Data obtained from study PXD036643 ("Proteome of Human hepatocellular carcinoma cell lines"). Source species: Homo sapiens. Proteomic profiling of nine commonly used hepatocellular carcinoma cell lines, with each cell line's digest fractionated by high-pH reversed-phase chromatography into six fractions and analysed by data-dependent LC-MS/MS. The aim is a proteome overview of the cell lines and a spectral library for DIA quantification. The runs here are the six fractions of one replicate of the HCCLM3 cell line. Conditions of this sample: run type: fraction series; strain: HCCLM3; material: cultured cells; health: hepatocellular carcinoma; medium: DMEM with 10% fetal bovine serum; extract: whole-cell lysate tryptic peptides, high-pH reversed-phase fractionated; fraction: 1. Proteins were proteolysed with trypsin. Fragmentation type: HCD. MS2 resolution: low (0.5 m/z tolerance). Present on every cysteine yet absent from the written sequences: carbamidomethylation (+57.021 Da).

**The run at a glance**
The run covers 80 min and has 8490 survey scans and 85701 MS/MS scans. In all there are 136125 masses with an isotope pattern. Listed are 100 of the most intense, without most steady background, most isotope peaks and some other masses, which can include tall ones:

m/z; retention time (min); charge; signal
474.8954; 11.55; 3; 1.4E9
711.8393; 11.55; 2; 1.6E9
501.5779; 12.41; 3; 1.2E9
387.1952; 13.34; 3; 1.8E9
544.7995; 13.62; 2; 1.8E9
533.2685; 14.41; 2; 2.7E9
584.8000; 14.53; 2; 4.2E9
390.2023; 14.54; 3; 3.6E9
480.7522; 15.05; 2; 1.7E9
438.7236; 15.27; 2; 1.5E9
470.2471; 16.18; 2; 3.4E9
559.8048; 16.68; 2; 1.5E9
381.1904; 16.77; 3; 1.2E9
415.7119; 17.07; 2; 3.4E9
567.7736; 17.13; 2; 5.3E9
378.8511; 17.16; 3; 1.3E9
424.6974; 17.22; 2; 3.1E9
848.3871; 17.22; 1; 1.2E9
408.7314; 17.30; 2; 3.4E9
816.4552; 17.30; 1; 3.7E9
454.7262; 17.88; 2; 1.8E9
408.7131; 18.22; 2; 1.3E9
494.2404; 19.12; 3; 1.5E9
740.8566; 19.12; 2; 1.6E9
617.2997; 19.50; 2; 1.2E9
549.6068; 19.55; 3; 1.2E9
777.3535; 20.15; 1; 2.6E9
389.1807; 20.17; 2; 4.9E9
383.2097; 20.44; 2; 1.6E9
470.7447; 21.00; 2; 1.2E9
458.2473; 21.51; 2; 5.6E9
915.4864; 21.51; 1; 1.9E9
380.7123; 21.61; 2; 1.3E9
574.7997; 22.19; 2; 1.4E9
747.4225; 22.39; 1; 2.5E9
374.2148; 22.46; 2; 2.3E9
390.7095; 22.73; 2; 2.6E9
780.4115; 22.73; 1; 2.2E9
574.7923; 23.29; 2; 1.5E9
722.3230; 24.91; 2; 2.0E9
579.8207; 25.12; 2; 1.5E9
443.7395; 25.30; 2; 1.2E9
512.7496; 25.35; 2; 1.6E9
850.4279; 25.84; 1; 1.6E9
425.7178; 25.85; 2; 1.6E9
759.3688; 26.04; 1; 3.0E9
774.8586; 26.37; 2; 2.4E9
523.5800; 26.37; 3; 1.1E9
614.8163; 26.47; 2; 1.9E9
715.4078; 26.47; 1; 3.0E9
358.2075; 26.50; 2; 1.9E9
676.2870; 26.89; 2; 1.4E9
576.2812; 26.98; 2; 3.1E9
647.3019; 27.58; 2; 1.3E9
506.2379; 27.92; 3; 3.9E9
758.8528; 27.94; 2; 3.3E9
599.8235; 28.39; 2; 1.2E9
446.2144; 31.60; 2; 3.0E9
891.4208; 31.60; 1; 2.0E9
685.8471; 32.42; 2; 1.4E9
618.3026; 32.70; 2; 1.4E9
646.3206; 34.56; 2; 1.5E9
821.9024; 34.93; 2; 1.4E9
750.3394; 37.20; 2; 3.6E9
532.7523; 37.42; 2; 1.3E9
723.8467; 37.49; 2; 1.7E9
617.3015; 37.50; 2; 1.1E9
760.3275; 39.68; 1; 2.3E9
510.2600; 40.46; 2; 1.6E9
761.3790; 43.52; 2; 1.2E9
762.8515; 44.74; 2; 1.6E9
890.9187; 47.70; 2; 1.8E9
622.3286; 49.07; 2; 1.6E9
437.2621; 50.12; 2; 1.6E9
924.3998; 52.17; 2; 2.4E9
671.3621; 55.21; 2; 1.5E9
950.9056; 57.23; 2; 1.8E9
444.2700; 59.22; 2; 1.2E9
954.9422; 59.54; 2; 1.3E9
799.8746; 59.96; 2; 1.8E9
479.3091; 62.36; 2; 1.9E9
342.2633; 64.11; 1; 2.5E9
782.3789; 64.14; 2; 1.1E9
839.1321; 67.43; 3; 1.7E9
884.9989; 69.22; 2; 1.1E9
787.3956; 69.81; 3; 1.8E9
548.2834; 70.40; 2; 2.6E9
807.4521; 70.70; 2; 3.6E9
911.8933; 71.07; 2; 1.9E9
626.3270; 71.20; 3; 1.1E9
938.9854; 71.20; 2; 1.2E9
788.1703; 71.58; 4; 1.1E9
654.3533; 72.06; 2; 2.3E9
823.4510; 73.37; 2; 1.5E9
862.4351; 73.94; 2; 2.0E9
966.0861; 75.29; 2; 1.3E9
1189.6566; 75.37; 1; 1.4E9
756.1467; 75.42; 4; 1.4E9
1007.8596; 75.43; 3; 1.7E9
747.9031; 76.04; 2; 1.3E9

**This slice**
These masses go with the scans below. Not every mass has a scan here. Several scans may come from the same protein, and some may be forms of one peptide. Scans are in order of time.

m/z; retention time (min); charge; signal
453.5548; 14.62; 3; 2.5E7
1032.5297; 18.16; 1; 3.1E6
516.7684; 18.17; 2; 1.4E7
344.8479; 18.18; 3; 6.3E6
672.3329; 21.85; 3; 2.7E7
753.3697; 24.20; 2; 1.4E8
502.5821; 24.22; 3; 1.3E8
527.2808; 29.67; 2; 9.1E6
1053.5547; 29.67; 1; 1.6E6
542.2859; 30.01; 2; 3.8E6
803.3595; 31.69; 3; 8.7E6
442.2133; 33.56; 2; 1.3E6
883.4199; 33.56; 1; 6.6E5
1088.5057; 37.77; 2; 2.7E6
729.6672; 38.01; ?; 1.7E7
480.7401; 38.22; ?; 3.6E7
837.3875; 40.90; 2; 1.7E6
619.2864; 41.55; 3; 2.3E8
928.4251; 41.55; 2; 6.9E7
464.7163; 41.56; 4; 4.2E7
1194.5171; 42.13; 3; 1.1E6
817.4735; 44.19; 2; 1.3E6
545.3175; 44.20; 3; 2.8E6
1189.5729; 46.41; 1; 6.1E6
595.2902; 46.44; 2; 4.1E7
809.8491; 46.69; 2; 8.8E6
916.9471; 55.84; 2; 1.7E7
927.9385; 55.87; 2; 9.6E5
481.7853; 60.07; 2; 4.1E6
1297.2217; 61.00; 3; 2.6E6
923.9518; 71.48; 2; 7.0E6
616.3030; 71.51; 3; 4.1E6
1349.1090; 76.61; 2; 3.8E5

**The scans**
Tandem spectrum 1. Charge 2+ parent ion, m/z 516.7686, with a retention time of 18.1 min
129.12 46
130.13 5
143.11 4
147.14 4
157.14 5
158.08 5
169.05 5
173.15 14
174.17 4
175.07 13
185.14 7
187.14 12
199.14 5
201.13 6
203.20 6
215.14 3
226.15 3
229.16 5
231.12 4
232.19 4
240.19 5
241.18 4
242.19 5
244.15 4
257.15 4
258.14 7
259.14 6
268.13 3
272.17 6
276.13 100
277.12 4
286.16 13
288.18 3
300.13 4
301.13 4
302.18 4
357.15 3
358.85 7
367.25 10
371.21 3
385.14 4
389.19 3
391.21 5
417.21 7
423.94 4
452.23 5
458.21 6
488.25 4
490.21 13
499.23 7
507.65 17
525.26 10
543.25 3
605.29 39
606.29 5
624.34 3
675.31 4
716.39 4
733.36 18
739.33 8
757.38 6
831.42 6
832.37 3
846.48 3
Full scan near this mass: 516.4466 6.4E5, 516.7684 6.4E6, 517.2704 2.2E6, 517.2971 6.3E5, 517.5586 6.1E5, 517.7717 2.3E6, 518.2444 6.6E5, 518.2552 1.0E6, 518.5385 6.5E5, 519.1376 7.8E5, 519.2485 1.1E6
Top hit: EGLKDVDTR
Match probability: 99%
Competing matches: -
Identified fragments:
  175.07 y1
  276.13 y2
  391.21 y3
  490.21 y4
  605.29 y5
  733.36 y6
  367.25 y6^2
  846.48 y7
  187.14 b2
  300.13 b3
  543.25 b5
  757.38 b7
  158.08 y1-17
  258.14 y2-18
  716.39 y6-17
  169.05 b2-18
  525.26 b5-18
  624.34 b6-18
  739.33 b7-18
  272.17 a3
  507.65 precursor-18^2
  606.29 y5+i

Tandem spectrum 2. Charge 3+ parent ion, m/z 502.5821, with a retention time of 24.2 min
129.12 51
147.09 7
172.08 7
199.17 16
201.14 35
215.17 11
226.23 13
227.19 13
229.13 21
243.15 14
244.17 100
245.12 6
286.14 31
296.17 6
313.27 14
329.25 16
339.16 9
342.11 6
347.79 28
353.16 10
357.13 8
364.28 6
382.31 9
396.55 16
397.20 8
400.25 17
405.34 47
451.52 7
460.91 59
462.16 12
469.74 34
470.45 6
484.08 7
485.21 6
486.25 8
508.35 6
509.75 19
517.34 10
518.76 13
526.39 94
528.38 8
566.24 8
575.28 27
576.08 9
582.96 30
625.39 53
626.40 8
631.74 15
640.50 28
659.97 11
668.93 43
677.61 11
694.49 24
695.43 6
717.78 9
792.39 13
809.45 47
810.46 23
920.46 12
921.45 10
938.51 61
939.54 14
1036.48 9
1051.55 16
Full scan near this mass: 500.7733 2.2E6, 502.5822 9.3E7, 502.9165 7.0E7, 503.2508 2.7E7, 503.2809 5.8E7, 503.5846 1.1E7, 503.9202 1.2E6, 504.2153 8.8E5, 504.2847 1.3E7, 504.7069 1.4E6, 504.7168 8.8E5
Top hit: EDRSFSGCLPLPK
Match probability: 90%
Competing matches: -
Identified fragments:
  147.09 y1
  244.17 y2
  357.13 y3
  364.28 y6^2
  509.75 y9^2
  201.14 b3^2
  470.45 b8^2
  575.28 b10^2
  129.12 y1-18
  226.23 y2-18
  339.16 y3-18
  566.24 b10-18^2
  631.74 b11^2 or y11^2

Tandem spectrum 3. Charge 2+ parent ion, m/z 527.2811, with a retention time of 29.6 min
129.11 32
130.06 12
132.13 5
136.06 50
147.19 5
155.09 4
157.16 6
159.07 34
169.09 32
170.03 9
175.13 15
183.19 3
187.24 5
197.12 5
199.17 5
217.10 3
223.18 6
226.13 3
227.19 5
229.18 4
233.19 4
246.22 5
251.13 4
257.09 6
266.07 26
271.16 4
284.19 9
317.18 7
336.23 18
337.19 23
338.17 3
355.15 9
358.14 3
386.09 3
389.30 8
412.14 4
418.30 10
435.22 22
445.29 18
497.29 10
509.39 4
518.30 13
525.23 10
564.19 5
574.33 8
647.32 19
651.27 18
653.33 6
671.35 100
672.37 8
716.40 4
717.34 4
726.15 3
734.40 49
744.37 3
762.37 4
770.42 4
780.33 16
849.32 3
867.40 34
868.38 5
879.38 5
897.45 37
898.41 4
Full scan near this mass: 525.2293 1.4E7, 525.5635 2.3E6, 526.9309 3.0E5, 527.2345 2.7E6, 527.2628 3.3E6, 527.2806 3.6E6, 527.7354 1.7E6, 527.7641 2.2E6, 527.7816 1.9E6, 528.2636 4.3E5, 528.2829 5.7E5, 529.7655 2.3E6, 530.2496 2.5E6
Top hit: EGPVPEGAGLK
Match probability: 99%
Competing matches: -
Identified fragments:
  147.19 y1
  317.18 y3
  445.29 y5
  223.18 y5^2
  574.33 y6
  671.35 y7
  336.23 y7^2
  770.42 y8
  867.40 y9
  187.24 b2
  284.19 b3
  129.11 y1-18
  653.33 y7-18
  169.09 b2-18
  266.07 b3-18
  159.07 a2
  355.15 a4
  518.30 precursor-18^2
  672.37 y7+i
  868.38 y9+i

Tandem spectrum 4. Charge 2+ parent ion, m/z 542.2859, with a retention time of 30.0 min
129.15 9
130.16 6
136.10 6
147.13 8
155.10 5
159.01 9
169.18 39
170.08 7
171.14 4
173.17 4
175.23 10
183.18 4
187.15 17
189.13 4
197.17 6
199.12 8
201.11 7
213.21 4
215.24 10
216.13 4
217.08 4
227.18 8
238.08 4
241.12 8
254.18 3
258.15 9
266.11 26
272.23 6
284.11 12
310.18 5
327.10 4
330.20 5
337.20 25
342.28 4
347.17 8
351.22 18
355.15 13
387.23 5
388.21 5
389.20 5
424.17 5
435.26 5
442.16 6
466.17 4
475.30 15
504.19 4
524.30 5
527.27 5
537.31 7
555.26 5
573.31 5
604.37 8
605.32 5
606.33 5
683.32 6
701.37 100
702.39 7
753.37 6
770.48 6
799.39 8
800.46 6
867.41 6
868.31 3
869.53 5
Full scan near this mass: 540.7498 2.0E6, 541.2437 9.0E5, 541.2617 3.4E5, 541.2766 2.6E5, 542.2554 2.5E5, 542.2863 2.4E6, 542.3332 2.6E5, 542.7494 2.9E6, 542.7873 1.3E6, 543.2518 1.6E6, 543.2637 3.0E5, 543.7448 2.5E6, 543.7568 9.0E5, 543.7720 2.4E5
Top hit: EGPVPEGASLK
Match probability: 99%
Competing matches: -
Identified fragments:
  147.13 y1
  347.17 y3
  475.30 y5
  604.37 y6
  701.37 y7
  351.22 y7^2
  187.15 b2
  284.11 b3
  129.15 y1-18
  330.20 y3-17
  683.32 y7-18
  169.18 b2-18
  266.11 b3-18
  159.01 a2
  355.15 a4
  702.39 y7+i

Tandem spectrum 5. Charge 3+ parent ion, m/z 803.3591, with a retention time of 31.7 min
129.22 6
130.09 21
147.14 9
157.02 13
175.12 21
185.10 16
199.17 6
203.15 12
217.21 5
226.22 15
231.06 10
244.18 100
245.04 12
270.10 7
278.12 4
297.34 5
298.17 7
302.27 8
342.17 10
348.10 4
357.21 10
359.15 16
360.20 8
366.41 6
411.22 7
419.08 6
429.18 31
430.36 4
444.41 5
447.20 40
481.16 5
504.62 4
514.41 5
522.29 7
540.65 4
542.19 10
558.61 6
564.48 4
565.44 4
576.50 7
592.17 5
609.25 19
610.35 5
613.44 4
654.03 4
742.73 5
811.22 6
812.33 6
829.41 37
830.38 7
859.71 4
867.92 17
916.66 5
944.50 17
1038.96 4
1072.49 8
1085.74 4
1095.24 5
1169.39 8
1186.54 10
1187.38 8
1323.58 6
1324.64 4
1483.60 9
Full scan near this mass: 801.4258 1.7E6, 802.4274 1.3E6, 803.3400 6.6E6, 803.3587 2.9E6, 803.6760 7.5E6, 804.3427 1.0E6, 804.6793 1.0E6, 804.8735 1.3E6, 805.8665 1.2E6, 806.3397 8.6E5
Top hit: TETQTMHQKPM(+15.99)TDNARQ(+0.98)MSR
Match probability: 15%
Competing matches: TETQTMHQKPM(+15.99)TDN(+0.98)ARQMSR, probability 10%; none of these, probability 75%
Same sequence; the site is what is uncertain.
Identified fragments (first sequence):
  175.12 y1
  522.29 y4
  1323.58 y11
  1038.96 y17^2
  231.06 b2
  829.41 b7
  157.02 y1-18
  244.18 y2-18
  203.15 a2
  1324.64 y11+i

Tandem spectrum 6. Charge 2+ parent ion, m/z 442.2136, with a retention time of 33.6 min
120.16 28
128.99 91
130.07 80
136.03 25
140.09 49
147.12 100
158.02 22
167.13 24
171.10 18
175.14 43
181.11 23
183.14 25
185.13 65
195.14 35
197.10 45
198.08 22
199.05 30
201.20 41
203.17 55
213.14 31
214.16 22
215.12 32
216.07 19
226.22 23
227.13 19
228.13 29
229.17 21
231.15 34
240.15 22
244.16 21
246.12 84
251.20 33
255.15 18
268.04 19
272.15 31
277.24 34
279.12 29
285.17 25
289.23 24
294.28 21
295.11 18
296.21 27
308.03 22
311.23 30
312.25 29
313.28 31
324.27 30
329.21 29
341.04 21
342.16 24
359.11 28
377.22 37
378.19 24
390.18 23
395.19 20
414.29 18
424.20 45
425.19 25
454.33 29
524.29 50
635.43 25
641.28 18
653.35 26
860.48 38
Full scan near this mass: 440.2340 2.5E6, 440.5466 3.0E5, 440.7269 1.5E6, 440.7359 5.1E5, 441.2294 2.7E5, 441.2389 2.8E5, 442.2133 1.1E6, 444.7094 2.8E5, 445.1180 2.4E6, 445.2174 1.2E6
Top hit: ETEFMVK
Match probability: 99%
Competing matches: -
Identified fragments:
  147.12 y1
  246.12 y2
  377.22 y3
  524.29 y4
  653.35 y5
  231.15 b2
  228.13 y2-18
  359.11 y3-18
  213.14 b2-18
  342.16 b3-18
  203.17 a2
  120.16 imm F

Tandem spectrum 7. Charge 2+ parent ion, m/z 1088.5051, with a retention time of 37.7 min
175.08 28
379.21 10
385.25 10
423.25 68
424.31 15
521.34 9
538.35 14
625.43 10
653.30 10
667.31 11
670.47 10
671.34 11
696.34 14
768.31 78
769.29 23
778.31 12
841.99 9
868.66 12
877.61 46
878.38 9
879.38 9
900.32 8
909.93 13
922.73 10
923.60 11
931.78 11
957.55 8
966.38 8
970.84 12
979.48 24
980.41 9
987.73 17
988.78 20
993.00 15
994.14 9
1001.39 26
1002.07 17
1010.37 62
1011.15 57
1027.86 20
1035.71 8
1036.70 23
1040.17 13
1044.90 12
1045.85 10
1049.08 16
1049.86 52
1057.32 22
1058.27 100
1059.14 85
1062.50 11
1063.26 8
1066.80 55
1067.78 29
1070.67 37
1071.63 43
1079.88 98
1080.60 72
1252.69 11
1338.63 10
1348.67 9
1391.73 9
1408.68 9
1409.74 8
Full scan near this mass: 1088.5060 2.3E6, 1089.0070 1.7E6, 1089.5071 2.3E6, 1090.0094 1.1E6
Top hit: KGESQTDIEITREEDFTR, carrying a sodium ion in place of a proton (+21.982 Da) at an undetermined site
Match probability: 40%
Competing matches: none of these, probability 60%
Identified fragments:
  175.08 y1
  423.25 y3
  538.35 y4
  667.31 y5
  1408.68 y11
  653.30 b6
  768.31 b7
  1010.37 b9
  778.31 y6-18
  1391.73 y11-17
  1079.88 precursor-18^2
  769.29 b7+i
  1409.74 y11+i

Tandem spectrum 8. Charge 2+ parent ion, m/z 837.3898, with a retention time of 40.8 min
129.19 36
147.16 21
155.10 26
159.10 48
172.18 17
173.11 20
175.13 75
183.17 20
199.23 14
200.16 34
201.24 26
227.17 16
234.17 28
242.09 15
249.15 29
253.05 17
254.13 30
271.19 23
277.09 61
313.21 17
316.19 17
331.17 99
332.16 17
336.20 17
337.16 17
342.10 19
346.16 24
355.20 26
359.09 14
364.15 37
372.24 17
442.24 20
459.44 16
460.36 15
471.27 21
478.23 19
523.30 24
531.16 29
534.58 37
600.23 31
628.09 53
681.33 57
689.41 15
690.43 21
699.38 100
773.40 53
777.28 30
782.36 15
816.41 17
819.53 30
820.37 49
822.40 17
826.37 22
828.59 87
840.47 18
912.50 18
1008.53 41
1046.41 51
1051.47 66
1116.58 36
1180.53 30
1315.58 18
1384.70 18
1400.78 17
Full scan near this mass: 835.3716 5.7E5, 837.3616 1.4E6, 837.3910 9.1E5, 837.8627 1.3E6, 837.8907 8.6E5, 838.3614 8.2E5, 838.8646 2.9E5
Top hit: QAATWANDGLDAEPSK
Match probability: 99%
Competing matches: -
Identified fragments:
  147.16 y1
  234.17 y2
  331.17 y3
  531.16 y5
  816.41 y8
  523.30 y10^2
  1116.58 y11
  773.40 y15^2
  200.16 b2
  271.19 b3
  372.24 b4
  129.19 y1-18
  313.21 y3-18
  442.24 y4-18
  183.17 b2-17
  253.05 b3-18
  254.13 b3-17
  355.20 b4-17
  840.47 b8-18
  172.18 a2
  1315.58 a13
  828.59 precursor-18^2
  159.10 imm W

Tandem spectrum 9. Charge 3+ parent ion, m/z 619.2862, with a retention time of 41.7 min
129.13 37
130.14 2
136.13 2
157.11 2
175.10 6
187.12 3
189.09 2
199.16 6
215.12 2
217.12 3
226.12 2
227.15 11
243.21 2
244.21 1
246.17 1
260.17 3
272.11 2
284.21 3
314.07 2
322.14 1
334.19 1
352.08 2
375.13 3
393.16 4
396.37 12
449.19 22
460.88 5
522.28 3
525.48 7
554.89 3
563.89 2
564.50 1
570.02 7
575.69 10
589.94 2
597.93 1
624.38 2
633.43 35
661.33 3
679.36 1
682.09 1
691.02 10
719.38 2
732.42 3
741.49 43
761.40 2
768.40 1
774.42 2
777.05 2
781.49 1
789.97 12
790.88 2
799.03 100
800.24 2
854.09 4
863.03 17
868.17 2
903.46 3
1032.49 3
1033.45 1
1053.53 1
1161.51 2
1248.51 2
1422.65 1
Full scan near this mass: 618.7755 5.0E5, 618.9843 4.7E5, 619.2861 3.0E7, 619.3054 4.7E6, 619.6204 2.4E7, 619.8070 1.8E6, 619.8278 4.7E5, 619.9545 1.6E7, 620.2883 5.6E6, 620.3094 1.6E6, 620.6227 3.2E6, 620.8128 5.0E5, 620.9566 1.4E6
Top hit: MKDTDSEEEIREAFR
Match probability: 99%
Competing matches: -
Identified fragments:
  175.10 y1
  393.16 y3
  522.28 y4
  396.37 y6^2
  525.48 y8^2
  633.43 y10^2
  691.02 y11^2
  741.49 y12^2
  799.03 y13^2
  863.03 y14^2
  575.69 y14^3
  260.17 b2
  375.13 b3
  774.42 y6-17
  903.46 y7-17
  1032.49 y8-17
  789.97 y13-18^2
  854.09 y14-18^2
  243.21 b2-17
  1033.45 y8-17+i

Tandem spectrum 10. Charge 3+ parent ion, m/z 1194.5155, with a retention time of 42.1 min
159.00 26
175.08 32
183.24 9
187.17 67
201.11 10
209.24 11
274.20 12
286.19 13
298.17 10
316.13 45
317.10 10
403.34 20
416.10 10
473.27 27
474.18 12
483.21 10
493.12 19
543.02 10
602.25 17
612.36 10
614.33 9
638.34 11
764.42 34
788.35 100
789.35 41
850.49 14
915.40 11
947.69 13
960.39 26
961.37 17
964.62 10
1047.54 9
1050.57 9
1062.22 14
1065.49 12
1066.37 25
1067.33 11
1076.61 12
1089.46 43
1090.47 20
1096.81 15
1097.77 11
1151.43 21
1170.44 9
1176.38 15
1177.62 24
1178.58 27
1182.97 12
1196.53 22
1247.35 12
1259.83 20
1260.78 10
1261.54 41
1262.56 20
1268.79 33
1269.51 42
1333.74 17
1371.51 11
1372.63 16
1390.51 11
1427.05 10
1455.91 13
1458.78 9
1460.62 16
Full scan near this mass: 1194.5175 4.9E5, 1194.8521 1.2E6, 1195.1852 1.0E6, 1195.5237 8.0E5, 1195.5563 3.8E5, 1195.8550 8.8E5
Top hit: GEEVEGAGWMPGREPTTHAEAQGDEGDGEEGLQR
Match probability: 99%
Competing matches: -
Identified fragments:
  175.08 y1
  416.10 y3
  473.27 y4
  602.25 y5
  788.35 y7
  960.39 y9
  1089.46 y10
  1261.54 y12
  1460.62 y14
  1268.79 y24^2
  1427.05 y26^2
  1455.91 y27^2
  187.17 b2
  316.13 b3
  915.40 b9
  1247.35 b24^2
  1371.51 y13-18
  298.17 b3-18
  474.18 y4+i
  789.35 y7+i
  1090.47 y10+i
  1262.56 y12+i

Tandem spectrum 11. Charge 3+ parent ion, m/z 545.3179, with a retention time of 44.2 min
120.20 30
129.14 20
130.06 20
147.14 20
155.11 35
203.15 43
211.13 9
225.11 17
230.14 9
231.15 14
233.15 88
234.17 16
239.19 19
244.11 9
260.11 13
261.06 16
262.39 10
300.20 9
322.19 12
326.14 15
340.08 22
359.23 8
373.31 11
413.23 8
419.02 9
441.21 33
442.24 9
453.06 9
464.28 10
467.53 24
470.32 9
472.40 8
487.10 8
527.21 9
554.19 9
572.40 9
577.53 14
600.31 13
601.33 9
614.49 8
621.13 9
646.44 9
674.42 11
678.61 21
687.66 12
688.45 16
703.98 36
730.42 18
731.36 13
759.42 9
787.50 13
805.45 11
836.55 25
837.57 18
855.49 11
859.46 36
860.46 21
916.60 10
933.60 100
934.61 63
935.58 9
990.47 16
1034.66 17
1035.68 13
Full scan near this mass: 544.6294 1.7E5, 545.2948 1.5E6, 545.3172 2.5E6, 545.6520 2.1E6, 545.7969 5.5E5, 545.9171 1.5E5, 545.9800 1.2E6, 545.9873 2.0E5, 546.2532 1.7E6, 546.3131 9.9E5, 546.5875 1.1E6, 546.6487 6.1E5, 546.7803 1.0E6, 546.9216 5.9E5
Top hit: FIDSHTPPLRPILK
Match probability: 99%
Competing matches: -
Identified fragments:
  147.14 y1
  260.11 y2
  373.31 y3
  470.32 y4
  836.55 y7
  419.02 y7^2
  933.60 y8
  467.53 y8^2
  1034.66 y9
  261.06 b2
  600.31 b5
  129.14 y1-18
  130.06 y1-17
  233.15 a2
  120.20 imm F
  934.61 y8+i
  1035.68 y9+i

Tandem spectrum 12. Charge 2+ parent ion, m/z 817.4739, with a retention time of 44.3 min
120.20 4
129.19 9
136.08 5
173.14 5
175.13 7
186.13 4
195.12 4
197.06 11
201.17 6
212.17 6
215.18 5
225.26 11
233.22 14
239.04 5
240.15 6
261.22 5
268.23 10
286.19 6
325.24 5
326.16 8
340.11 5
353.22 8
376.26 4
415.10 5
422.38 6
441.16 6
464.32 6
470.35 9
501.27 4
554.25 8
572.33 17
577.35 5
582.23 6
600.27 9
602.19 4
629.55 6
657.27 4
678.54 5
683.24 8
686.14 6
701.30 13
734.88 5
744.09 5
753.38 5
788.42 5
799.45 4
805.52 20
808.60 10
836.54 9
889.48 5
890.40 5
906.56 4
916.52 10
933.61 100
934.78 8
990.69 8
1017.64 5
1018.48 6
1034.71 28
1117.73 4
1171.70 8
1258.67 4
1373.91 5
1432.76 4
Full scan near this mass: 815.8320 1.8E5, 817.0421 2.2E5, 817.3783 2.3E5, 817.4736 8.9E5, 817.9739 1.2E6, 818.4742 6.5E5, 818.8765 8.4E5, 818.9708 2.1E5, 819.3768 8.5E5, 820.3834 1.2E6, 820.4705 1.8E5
Same neutral mass as scan 11, in a different charge state and at about the same time. The peaks in common include scan 11's b2, b5, y4, y7, y8 and y9.
Top hit: FIDSHTPPLRPILK
Match probability: 99%
Competing matches: -
Identified fragments:
  470.35 y4
  836.54 y7
  933.61 y8
  1034.71 y9
  1171.70 y10
  1258.67 y11
  1373.91 y12
  744.09 y13^2
  261.22 b2
  376.26 b3
  600.27 b5
  701.30 b6
  129.19 y1-18
  916.52 y8-17
  1017.64 y9-17
  582.23 b5-18
  683.24 b6-18
  233.22 a2
  572.33 a5
  808.60 precursor-18^2
  934.78 y8+i

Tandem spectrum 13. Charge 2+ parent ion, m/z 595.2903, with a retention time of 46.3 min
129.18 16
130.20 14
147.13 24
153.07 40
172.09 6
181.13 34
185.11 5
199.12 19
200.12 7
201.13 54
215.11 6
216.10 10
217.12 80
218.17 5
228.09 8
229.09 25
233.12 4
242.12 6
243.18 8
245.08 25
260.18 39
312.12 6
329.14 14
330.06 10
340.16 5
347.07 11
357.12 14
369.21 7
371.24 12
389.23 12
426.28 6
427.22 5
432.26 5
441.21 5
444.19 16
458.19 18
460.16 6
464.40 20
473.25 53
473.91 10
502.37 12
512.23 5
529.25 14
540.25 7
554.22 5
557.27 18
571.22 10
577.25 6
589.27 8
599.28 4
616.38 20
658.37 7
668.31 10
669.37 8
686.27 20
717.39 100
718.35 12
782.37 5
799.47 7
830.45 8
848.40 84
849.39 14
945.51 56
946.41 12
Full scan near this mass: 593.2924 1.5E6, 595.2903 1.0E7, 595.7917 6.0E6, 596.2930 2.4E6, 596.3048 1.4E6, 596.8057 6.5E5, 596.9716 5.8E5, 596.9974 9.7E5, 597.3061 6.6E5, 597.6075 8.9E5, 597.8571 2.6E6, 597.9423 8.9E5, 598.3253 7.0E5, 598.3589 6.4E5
Top hit: DEPMTNLELK
Match probability: 99%
Competing matches: -
Identified fragments:
  147.13 y1
  260.18 y2
  389.23 y3
  502.37 y4
  616.38 y5
  717.39 y6
  848.40 y7
  945.51 y8
  245.08 b2
  129.18 y1-18
  242.12 y2-18
  243.18 y2-17
  371.24 y3-18
  599.28 y5-17
  830.45 y7-18
  464.40 y8-18^2
  228.09 b2-17
  217.12 a2
  473.25 b4 or y8^2
  718.35 y6+i
  849.39 y7+i
  946.41 y8+i

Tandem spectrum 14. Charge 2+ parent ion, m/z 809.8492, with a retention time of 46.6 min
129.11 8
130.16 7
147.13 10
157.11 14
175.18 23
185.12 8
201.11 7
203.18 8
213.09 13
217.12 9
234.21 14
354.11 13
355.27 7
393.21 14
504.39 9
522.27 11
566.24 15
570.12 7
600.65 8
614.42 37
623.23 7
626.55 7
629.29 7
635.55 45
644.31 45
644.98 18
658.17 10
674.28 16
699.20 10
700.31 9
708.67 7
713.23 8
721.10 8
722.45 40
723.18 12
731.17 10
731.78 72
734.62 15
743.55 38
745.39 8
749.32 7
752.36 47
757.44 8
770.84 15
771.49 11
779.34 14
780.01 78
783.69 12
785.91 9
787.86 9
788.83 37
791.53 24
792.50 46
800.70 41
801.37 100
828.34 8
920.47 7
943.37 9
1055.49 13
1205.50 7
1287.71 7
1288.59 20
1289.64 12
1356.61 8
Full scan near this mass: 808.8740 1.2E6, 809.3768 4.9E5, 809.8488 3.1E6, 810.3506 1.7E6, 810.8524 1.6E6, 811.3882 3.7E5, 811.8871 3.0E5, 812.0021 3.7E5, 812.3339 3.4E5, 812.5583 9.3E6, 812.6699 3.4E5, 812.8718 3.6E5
Top hit: no peptide assigned

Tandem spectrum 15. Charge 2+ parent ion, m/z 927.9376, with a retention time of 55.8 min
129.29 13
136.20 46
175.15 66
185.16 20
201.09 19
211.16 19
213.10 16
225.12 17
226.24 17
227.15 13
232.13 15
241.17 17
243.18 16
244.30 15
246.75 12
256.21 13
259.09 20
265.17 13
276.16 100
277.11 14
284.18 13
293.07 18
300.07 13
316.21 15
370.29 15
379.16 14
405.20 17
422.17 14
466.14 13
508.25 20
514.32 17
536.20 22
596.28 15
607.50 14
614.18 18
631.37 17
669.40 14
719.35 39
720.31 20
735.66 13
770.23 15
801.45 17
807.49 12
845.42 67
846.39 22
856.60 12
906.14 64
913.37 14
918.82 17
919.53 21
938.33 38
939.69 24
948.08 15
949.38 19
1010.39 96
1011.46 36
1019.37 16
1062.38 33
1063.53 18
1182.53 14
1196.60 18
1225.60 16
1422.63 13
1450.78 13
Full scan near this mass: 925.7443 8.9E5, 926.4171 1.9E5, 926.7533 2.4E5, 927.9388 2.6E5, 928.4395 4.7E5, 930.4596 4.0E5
Top hit: AALEEVYPDLTPEETR with a sodium ion in place of a proton (+21.982 Da) (unlocalised)
Match probability: 90%
Competing matches: -
Identified fragments:
  175.15 y1
  276.16 y2
  405.20 y3
  631.37 y5
  845.42 y7
  256.21 b3
  536.20 b5
  1010.39 b9
  1450.78 b13
  259.09 y2-17
  508.25 a5
  1196.60 a11
  1422.63 a13
  918.82 precursor-18^2
  136.20 imm Y
  846.39 y7+i
  1011.46 b9+i

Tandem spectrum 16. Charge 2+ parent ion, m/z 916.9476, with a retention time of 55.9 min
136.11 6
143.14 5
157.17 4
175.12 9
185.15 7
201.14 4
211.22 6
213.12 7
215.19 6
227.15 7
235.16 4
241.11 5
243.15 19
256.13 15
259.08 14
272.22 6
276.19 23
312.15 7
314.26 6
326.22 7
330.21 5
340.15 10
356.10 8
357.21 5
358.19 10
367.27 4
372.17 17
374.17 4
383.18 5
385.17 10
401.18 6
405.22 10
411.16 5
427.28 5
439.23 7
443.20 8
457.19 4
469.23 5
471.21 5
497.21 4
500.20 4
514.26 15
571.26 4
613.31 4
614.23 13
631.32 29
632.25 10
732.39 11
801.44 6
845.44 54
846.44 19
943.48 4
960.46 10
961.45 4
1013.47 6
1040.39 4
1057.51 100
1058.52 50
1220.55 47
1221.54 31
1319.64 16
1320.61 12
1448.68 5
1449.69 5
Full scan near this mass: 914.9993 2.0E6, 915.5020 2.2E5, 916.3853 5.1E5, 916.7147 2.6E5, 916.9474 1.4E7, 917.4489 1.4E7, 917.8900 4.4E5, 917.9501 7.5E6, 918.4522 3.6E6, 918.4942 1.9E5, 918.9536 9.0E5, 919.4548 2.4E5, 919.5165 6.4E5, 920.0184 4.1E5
Relative to scan 15, the neutral mass is about 21.98 Da lighter. Shared peaks include that scan's b3, y1, y2, y3, y5 and y7. Moved by the same mass: scan 15's b5 to 514.26.
Top hit: AALEEVYPDLTPEETR
Match probability: 99%
Competing matches: -
Identified fragments:
  175.12 y1
  276.19 y2
  405.22 y3
  631.32 y5
  732.39 y6
  845.44 y7
  960.46 y8
  1057.51 y9
  1220.55 y10
  1319.64 y11
  1448.68 y12
  143.14 b2
  256.13 b3
  385.17 b4
  514.26 b5
  157.17 y1-18
  259.08 y2-17
  614.23 y5-17
  943.48 y8-17
  367.27 b4-18
  497.21 b5-17
  136.11 imm Y
  632.25 y5+i
  846.44 y7+i
  961.45 y8+i
  1058.52 y9+i
  1221.54 y10+i
  1320.61 y11+i
  1449.69 y12+i

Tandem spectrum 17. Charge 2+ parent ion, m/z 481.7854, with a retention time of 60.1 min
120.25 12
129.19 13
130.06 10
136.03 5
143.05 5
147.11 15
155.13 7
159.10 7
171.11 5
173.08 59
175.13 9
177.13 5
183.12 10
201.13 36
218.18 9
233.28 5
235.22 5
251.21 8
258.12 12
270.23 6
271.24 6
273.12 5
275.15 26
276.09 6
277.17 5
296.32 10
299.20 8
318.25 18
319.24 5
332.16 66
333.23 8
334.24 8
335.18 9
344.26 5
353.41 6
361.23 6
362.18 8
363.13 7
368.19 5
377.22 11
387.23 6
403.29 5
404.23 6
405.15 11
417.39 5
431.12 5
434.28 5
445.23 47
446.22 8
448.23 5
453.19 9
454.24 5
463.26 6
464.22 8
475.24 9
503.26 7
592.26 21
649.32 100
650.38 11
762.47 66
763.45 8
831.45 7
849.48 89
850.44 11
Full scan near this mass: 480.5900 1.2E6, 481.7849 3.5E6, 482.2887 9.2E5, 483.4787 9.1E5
Top hit: ISLGFLGGAK
Match probability: 99%
Competing matches: -
Identified fragments:
  147.11 y1
  218.18 y2
  275.15 y3
  332.16 y4
  445.23 y5
  592.26 y6
  649.32 y7
  762.47 y8
  849.48 y9
  201.13 b2
  258.12 y3-17
  831.45 y9-18
  183.12 b2-18
  173.08 a2
  446.22 y5+i
  650.38 y7+i
  763.45 y8+i
  850.44 y9+i

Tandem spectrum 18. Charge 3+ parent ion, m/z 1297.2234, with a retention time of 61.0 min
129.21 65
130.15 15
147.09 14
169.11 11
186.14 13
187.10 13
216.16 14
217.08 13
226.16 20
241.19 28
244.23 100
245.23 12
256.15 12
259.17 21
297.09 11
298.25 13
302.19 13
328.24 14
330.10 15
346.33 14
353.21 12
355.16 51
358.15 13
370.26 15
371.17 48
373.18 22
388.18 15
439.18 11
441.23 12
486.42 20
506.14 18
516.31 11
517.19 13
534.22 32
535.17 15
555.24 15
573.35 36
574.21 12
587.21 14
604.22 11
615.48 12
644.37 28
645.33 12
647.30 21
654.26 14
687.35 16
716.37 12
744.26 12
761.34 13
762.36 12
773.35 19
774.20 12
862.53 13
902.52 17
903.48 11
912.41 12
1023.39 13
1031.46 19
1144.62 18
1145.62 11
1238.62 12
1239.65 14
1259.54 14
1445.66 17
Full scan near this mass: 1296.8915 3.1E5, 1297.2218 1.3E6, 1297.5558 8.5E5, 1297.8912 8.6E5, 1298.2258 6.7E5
Top hit: SKPASDYLNFDSDSGQESEEEGAGEDLEEEASLEPK isolated at M+1
Match probability: 90%
Competing matches: -
Identified fragments:
  147.09 y1
  244.23 y2
  373.18 y3
  486.42 y4
  573.35 y5
  644.37 y6
  773.35 y7
  902.52 y8
  1031.46 y9
  516.31 y9^2
  1144.62 y10
  1259.54 y11
  1445.66 y13
  216.16 b2
  862.53 b8
  1238.62 b11
  129.21 y1-18
  226.16 y2-18
  355.16 y3-18
  574.21 y5+i
  645.33 y6+i
  774.20 y7+i
  903.48 y8+i
  1145.62 y10+i

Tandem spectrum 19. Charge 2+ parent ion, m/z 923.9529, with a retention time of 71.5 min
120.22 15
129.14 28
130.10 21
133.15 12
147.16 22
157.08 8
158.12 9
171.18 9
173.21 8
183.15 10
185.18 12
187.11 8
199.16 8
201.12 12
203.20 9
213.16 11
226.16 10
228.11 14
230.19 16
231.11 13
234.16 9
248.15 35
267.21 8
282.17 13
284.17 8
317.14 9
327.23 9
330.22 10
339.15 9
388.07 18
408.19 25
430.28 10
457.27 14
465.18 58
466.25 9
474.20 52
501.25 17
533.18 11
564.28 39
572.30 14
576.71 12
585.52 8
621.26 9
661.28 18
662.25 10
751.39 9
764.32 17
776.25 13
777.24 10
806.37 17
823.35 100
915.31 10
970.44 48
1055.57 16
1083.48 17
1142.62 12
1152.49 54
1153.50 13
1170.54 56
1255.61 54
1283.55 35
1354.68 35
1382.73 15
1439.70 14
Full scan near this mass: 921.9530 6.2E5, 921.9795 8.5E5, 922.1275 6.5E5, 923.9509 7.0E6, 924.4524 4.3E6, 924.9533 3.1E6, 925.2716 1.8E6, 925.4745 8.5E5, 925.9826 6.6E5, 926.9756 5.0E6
Top hit: RTTDFSDFLSIVGCTK
Match probability: 99%
Competing matches: -
Identified fragments:
  147.16 y1
  248.15 y2
  408.19 y3
  465.18 y4
  564.28 y5
  764.32 y7
  474.20 b4
  621.26 b5
  823.35 b7
  970.44 b8
  1083.48 b9
  1170.54 b10
  1283.55 b11
  1382.73 b12
  1439.70 b13
  457.27 b4-17
  806.37 b7-17
  1152.49 b10-18
  129.14 a1
  1255.61 a11
  1354.68 a12
  230.19 a2 or y2-18
  120.22 imm F
  466.25 y4+i

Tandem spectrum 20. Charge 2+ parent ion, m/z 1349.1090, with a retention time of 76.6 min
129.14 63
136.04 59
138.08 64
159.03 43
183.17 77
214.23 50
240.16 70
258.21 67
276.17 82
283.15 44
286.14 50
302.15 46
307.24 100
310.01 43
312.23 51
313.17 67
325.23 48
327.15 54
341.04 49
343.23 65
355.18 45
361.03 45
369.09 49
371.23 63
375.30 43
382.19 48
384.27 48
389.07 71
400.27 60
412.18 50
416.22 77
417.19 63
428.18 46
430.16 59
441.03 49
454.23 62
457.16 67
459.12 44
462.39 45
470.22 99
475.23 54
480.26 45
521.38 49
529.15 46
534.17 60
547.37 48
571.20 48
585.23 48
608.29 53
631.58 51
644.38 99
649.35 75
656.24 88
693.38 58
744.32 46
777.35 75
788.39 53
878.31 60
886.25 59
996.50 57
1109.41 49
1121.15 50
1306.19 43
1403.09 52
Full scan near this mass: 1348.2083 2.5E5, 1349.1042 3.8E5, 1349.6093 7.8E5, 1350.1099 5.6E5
Top hit: LSGMLDGLVNVGWMDCATQDNLCK
Match probability: 90%
Competing matches: -
Identified fragments:
  307.24 y2
  534.17 y4
  649.35 y5
  777.35 y6
  878.31 y7
  1109.41 y9
  258.21 b3
  389.07 b4
  886.25 b9
  129.14 y1-18
  240.16 b3-18
  371.23 b4-18
  656.24 b7-18
  159.03 imm W

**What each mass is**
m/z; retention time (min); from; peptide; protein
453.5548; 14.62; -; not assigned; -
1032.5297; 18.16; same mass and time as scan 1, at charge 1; EGLKDVDTR; ABCB7
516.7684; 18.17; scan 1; EGLKDVDTR; ABCB7
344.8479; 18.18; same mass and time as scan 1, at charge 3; EGLKDVDTR; ABCB7
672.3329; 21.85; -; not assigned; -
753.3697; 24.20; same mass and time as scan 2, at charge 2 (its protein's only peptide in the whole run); EDRSFSGCLPLPK; C1orf87 (rests on one peptide)
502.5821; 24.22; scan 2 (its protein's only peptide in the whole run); EDRSFSGCLPLPK; C1orf87 (rests on one peptide)
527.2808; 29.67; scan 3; EGPVPEGAGLK; AHNAK2
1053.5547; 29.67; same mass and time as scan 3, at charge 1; EGPVPEGAGLK; AHNAK2
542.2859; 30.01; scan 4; EGPVPEGASLK; AHNAK2
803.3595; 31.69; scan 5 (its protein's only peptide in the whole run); TETQTMHQKPM(+15.99)TDNARQ(+0.98)MSR (only a guess); C1orf87, if the peptide is right (rests on one peptide)
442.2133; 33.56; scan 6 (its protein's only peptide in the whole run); ETEFMVK; LRIF1 (rests on one peptide)
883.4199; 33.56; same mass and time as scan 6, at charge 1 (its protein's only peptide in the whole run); ETEFMVK; LRIF1 (rests on one peptide)
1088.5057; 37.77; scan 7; KGESQTDIEITREEDFTR and a sodium ion in place of a proton (+21.982 Da), position not fixed by the fragments (only a guess); CCT3, if the peptide is right
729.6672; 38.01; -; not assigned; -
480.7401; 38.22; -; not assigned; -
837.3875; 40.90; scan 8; QAATWANDGLDAEPSK; RBM19
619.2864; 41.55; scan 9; MKDTDSEEEIREAFR; CALM1
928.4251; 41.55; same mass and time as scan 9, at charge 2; MKDTDSEEEIREAFR; CALM1
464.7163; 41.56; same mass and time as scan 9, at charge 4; MKDTDSEEEIREAFR; CALM1
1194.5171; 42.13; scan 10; GEEVEGAGWMPGREPTTHAEAQGDEGDGEEGLQR; AHNAK2
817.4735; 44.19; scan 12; FIDSHTPPLRPILK; SLC29A3
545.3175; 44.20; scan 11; FIDSHTPPLRPILK; SLC29A3
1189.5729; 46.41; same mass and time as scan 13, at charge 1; DEPMTNLELK; CHORDC1
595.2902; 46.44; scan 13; DEPMTNLELK; CHORDC1
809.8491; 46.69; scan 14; not assigned; -
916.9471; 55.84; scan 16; AALEEVYPDLTPEETR; XRN2
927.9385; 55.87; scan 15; AALEEVYPDLTPEETR plus a sodium ion in place of a proton (+21.982 Da), site not determined; XRN2
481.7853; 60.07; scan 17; ISLGFLGGAK; ABCB7
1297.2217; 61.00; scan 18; SKPASDYLNFDSDSGQESEEEGAGEDLEEEASLEPK isolated at M+1; RBM19
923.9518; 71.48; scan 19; RTTDFSDFLSIVGCTK; CHORDC1
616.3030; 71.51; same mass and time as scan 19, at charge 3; RTTDFSDFLSIVGCTK; CHORDC1
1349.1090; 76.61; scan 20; LSGMLDGLVNVGWMDCATQDNLCK; DNAJC10

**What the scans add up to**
- Scans 1 and 17: 2 peptides of Iron-sulfur clusters transporter ABCB7, mitochondrial (ABCB7, O75027). These scans cover residues 110-118 and 142-151 of its 752 residues.
- Scans 3, 4 and 10: 3 peptides of Protein AHNAK2 (AHNAK2, Q8IVF2). These scans cover residues 529-562, 1398-1408 and 4038-4048 of its 5795 residues.
- Scans 8 and 18: 2 peptides of Probable RNA-binding protein 19 (RBM19, Q9Y4C8). These scans cover residues 145-160 and 163-198 of its 960 residues.
- Scans 13 and 19: 2 peptides of Cysteine and histidine-rich domain-containing protein 1 (CHORDC1, Q9UHD1). These scans cover residues 46-61 and 112-121 of its 332 residues.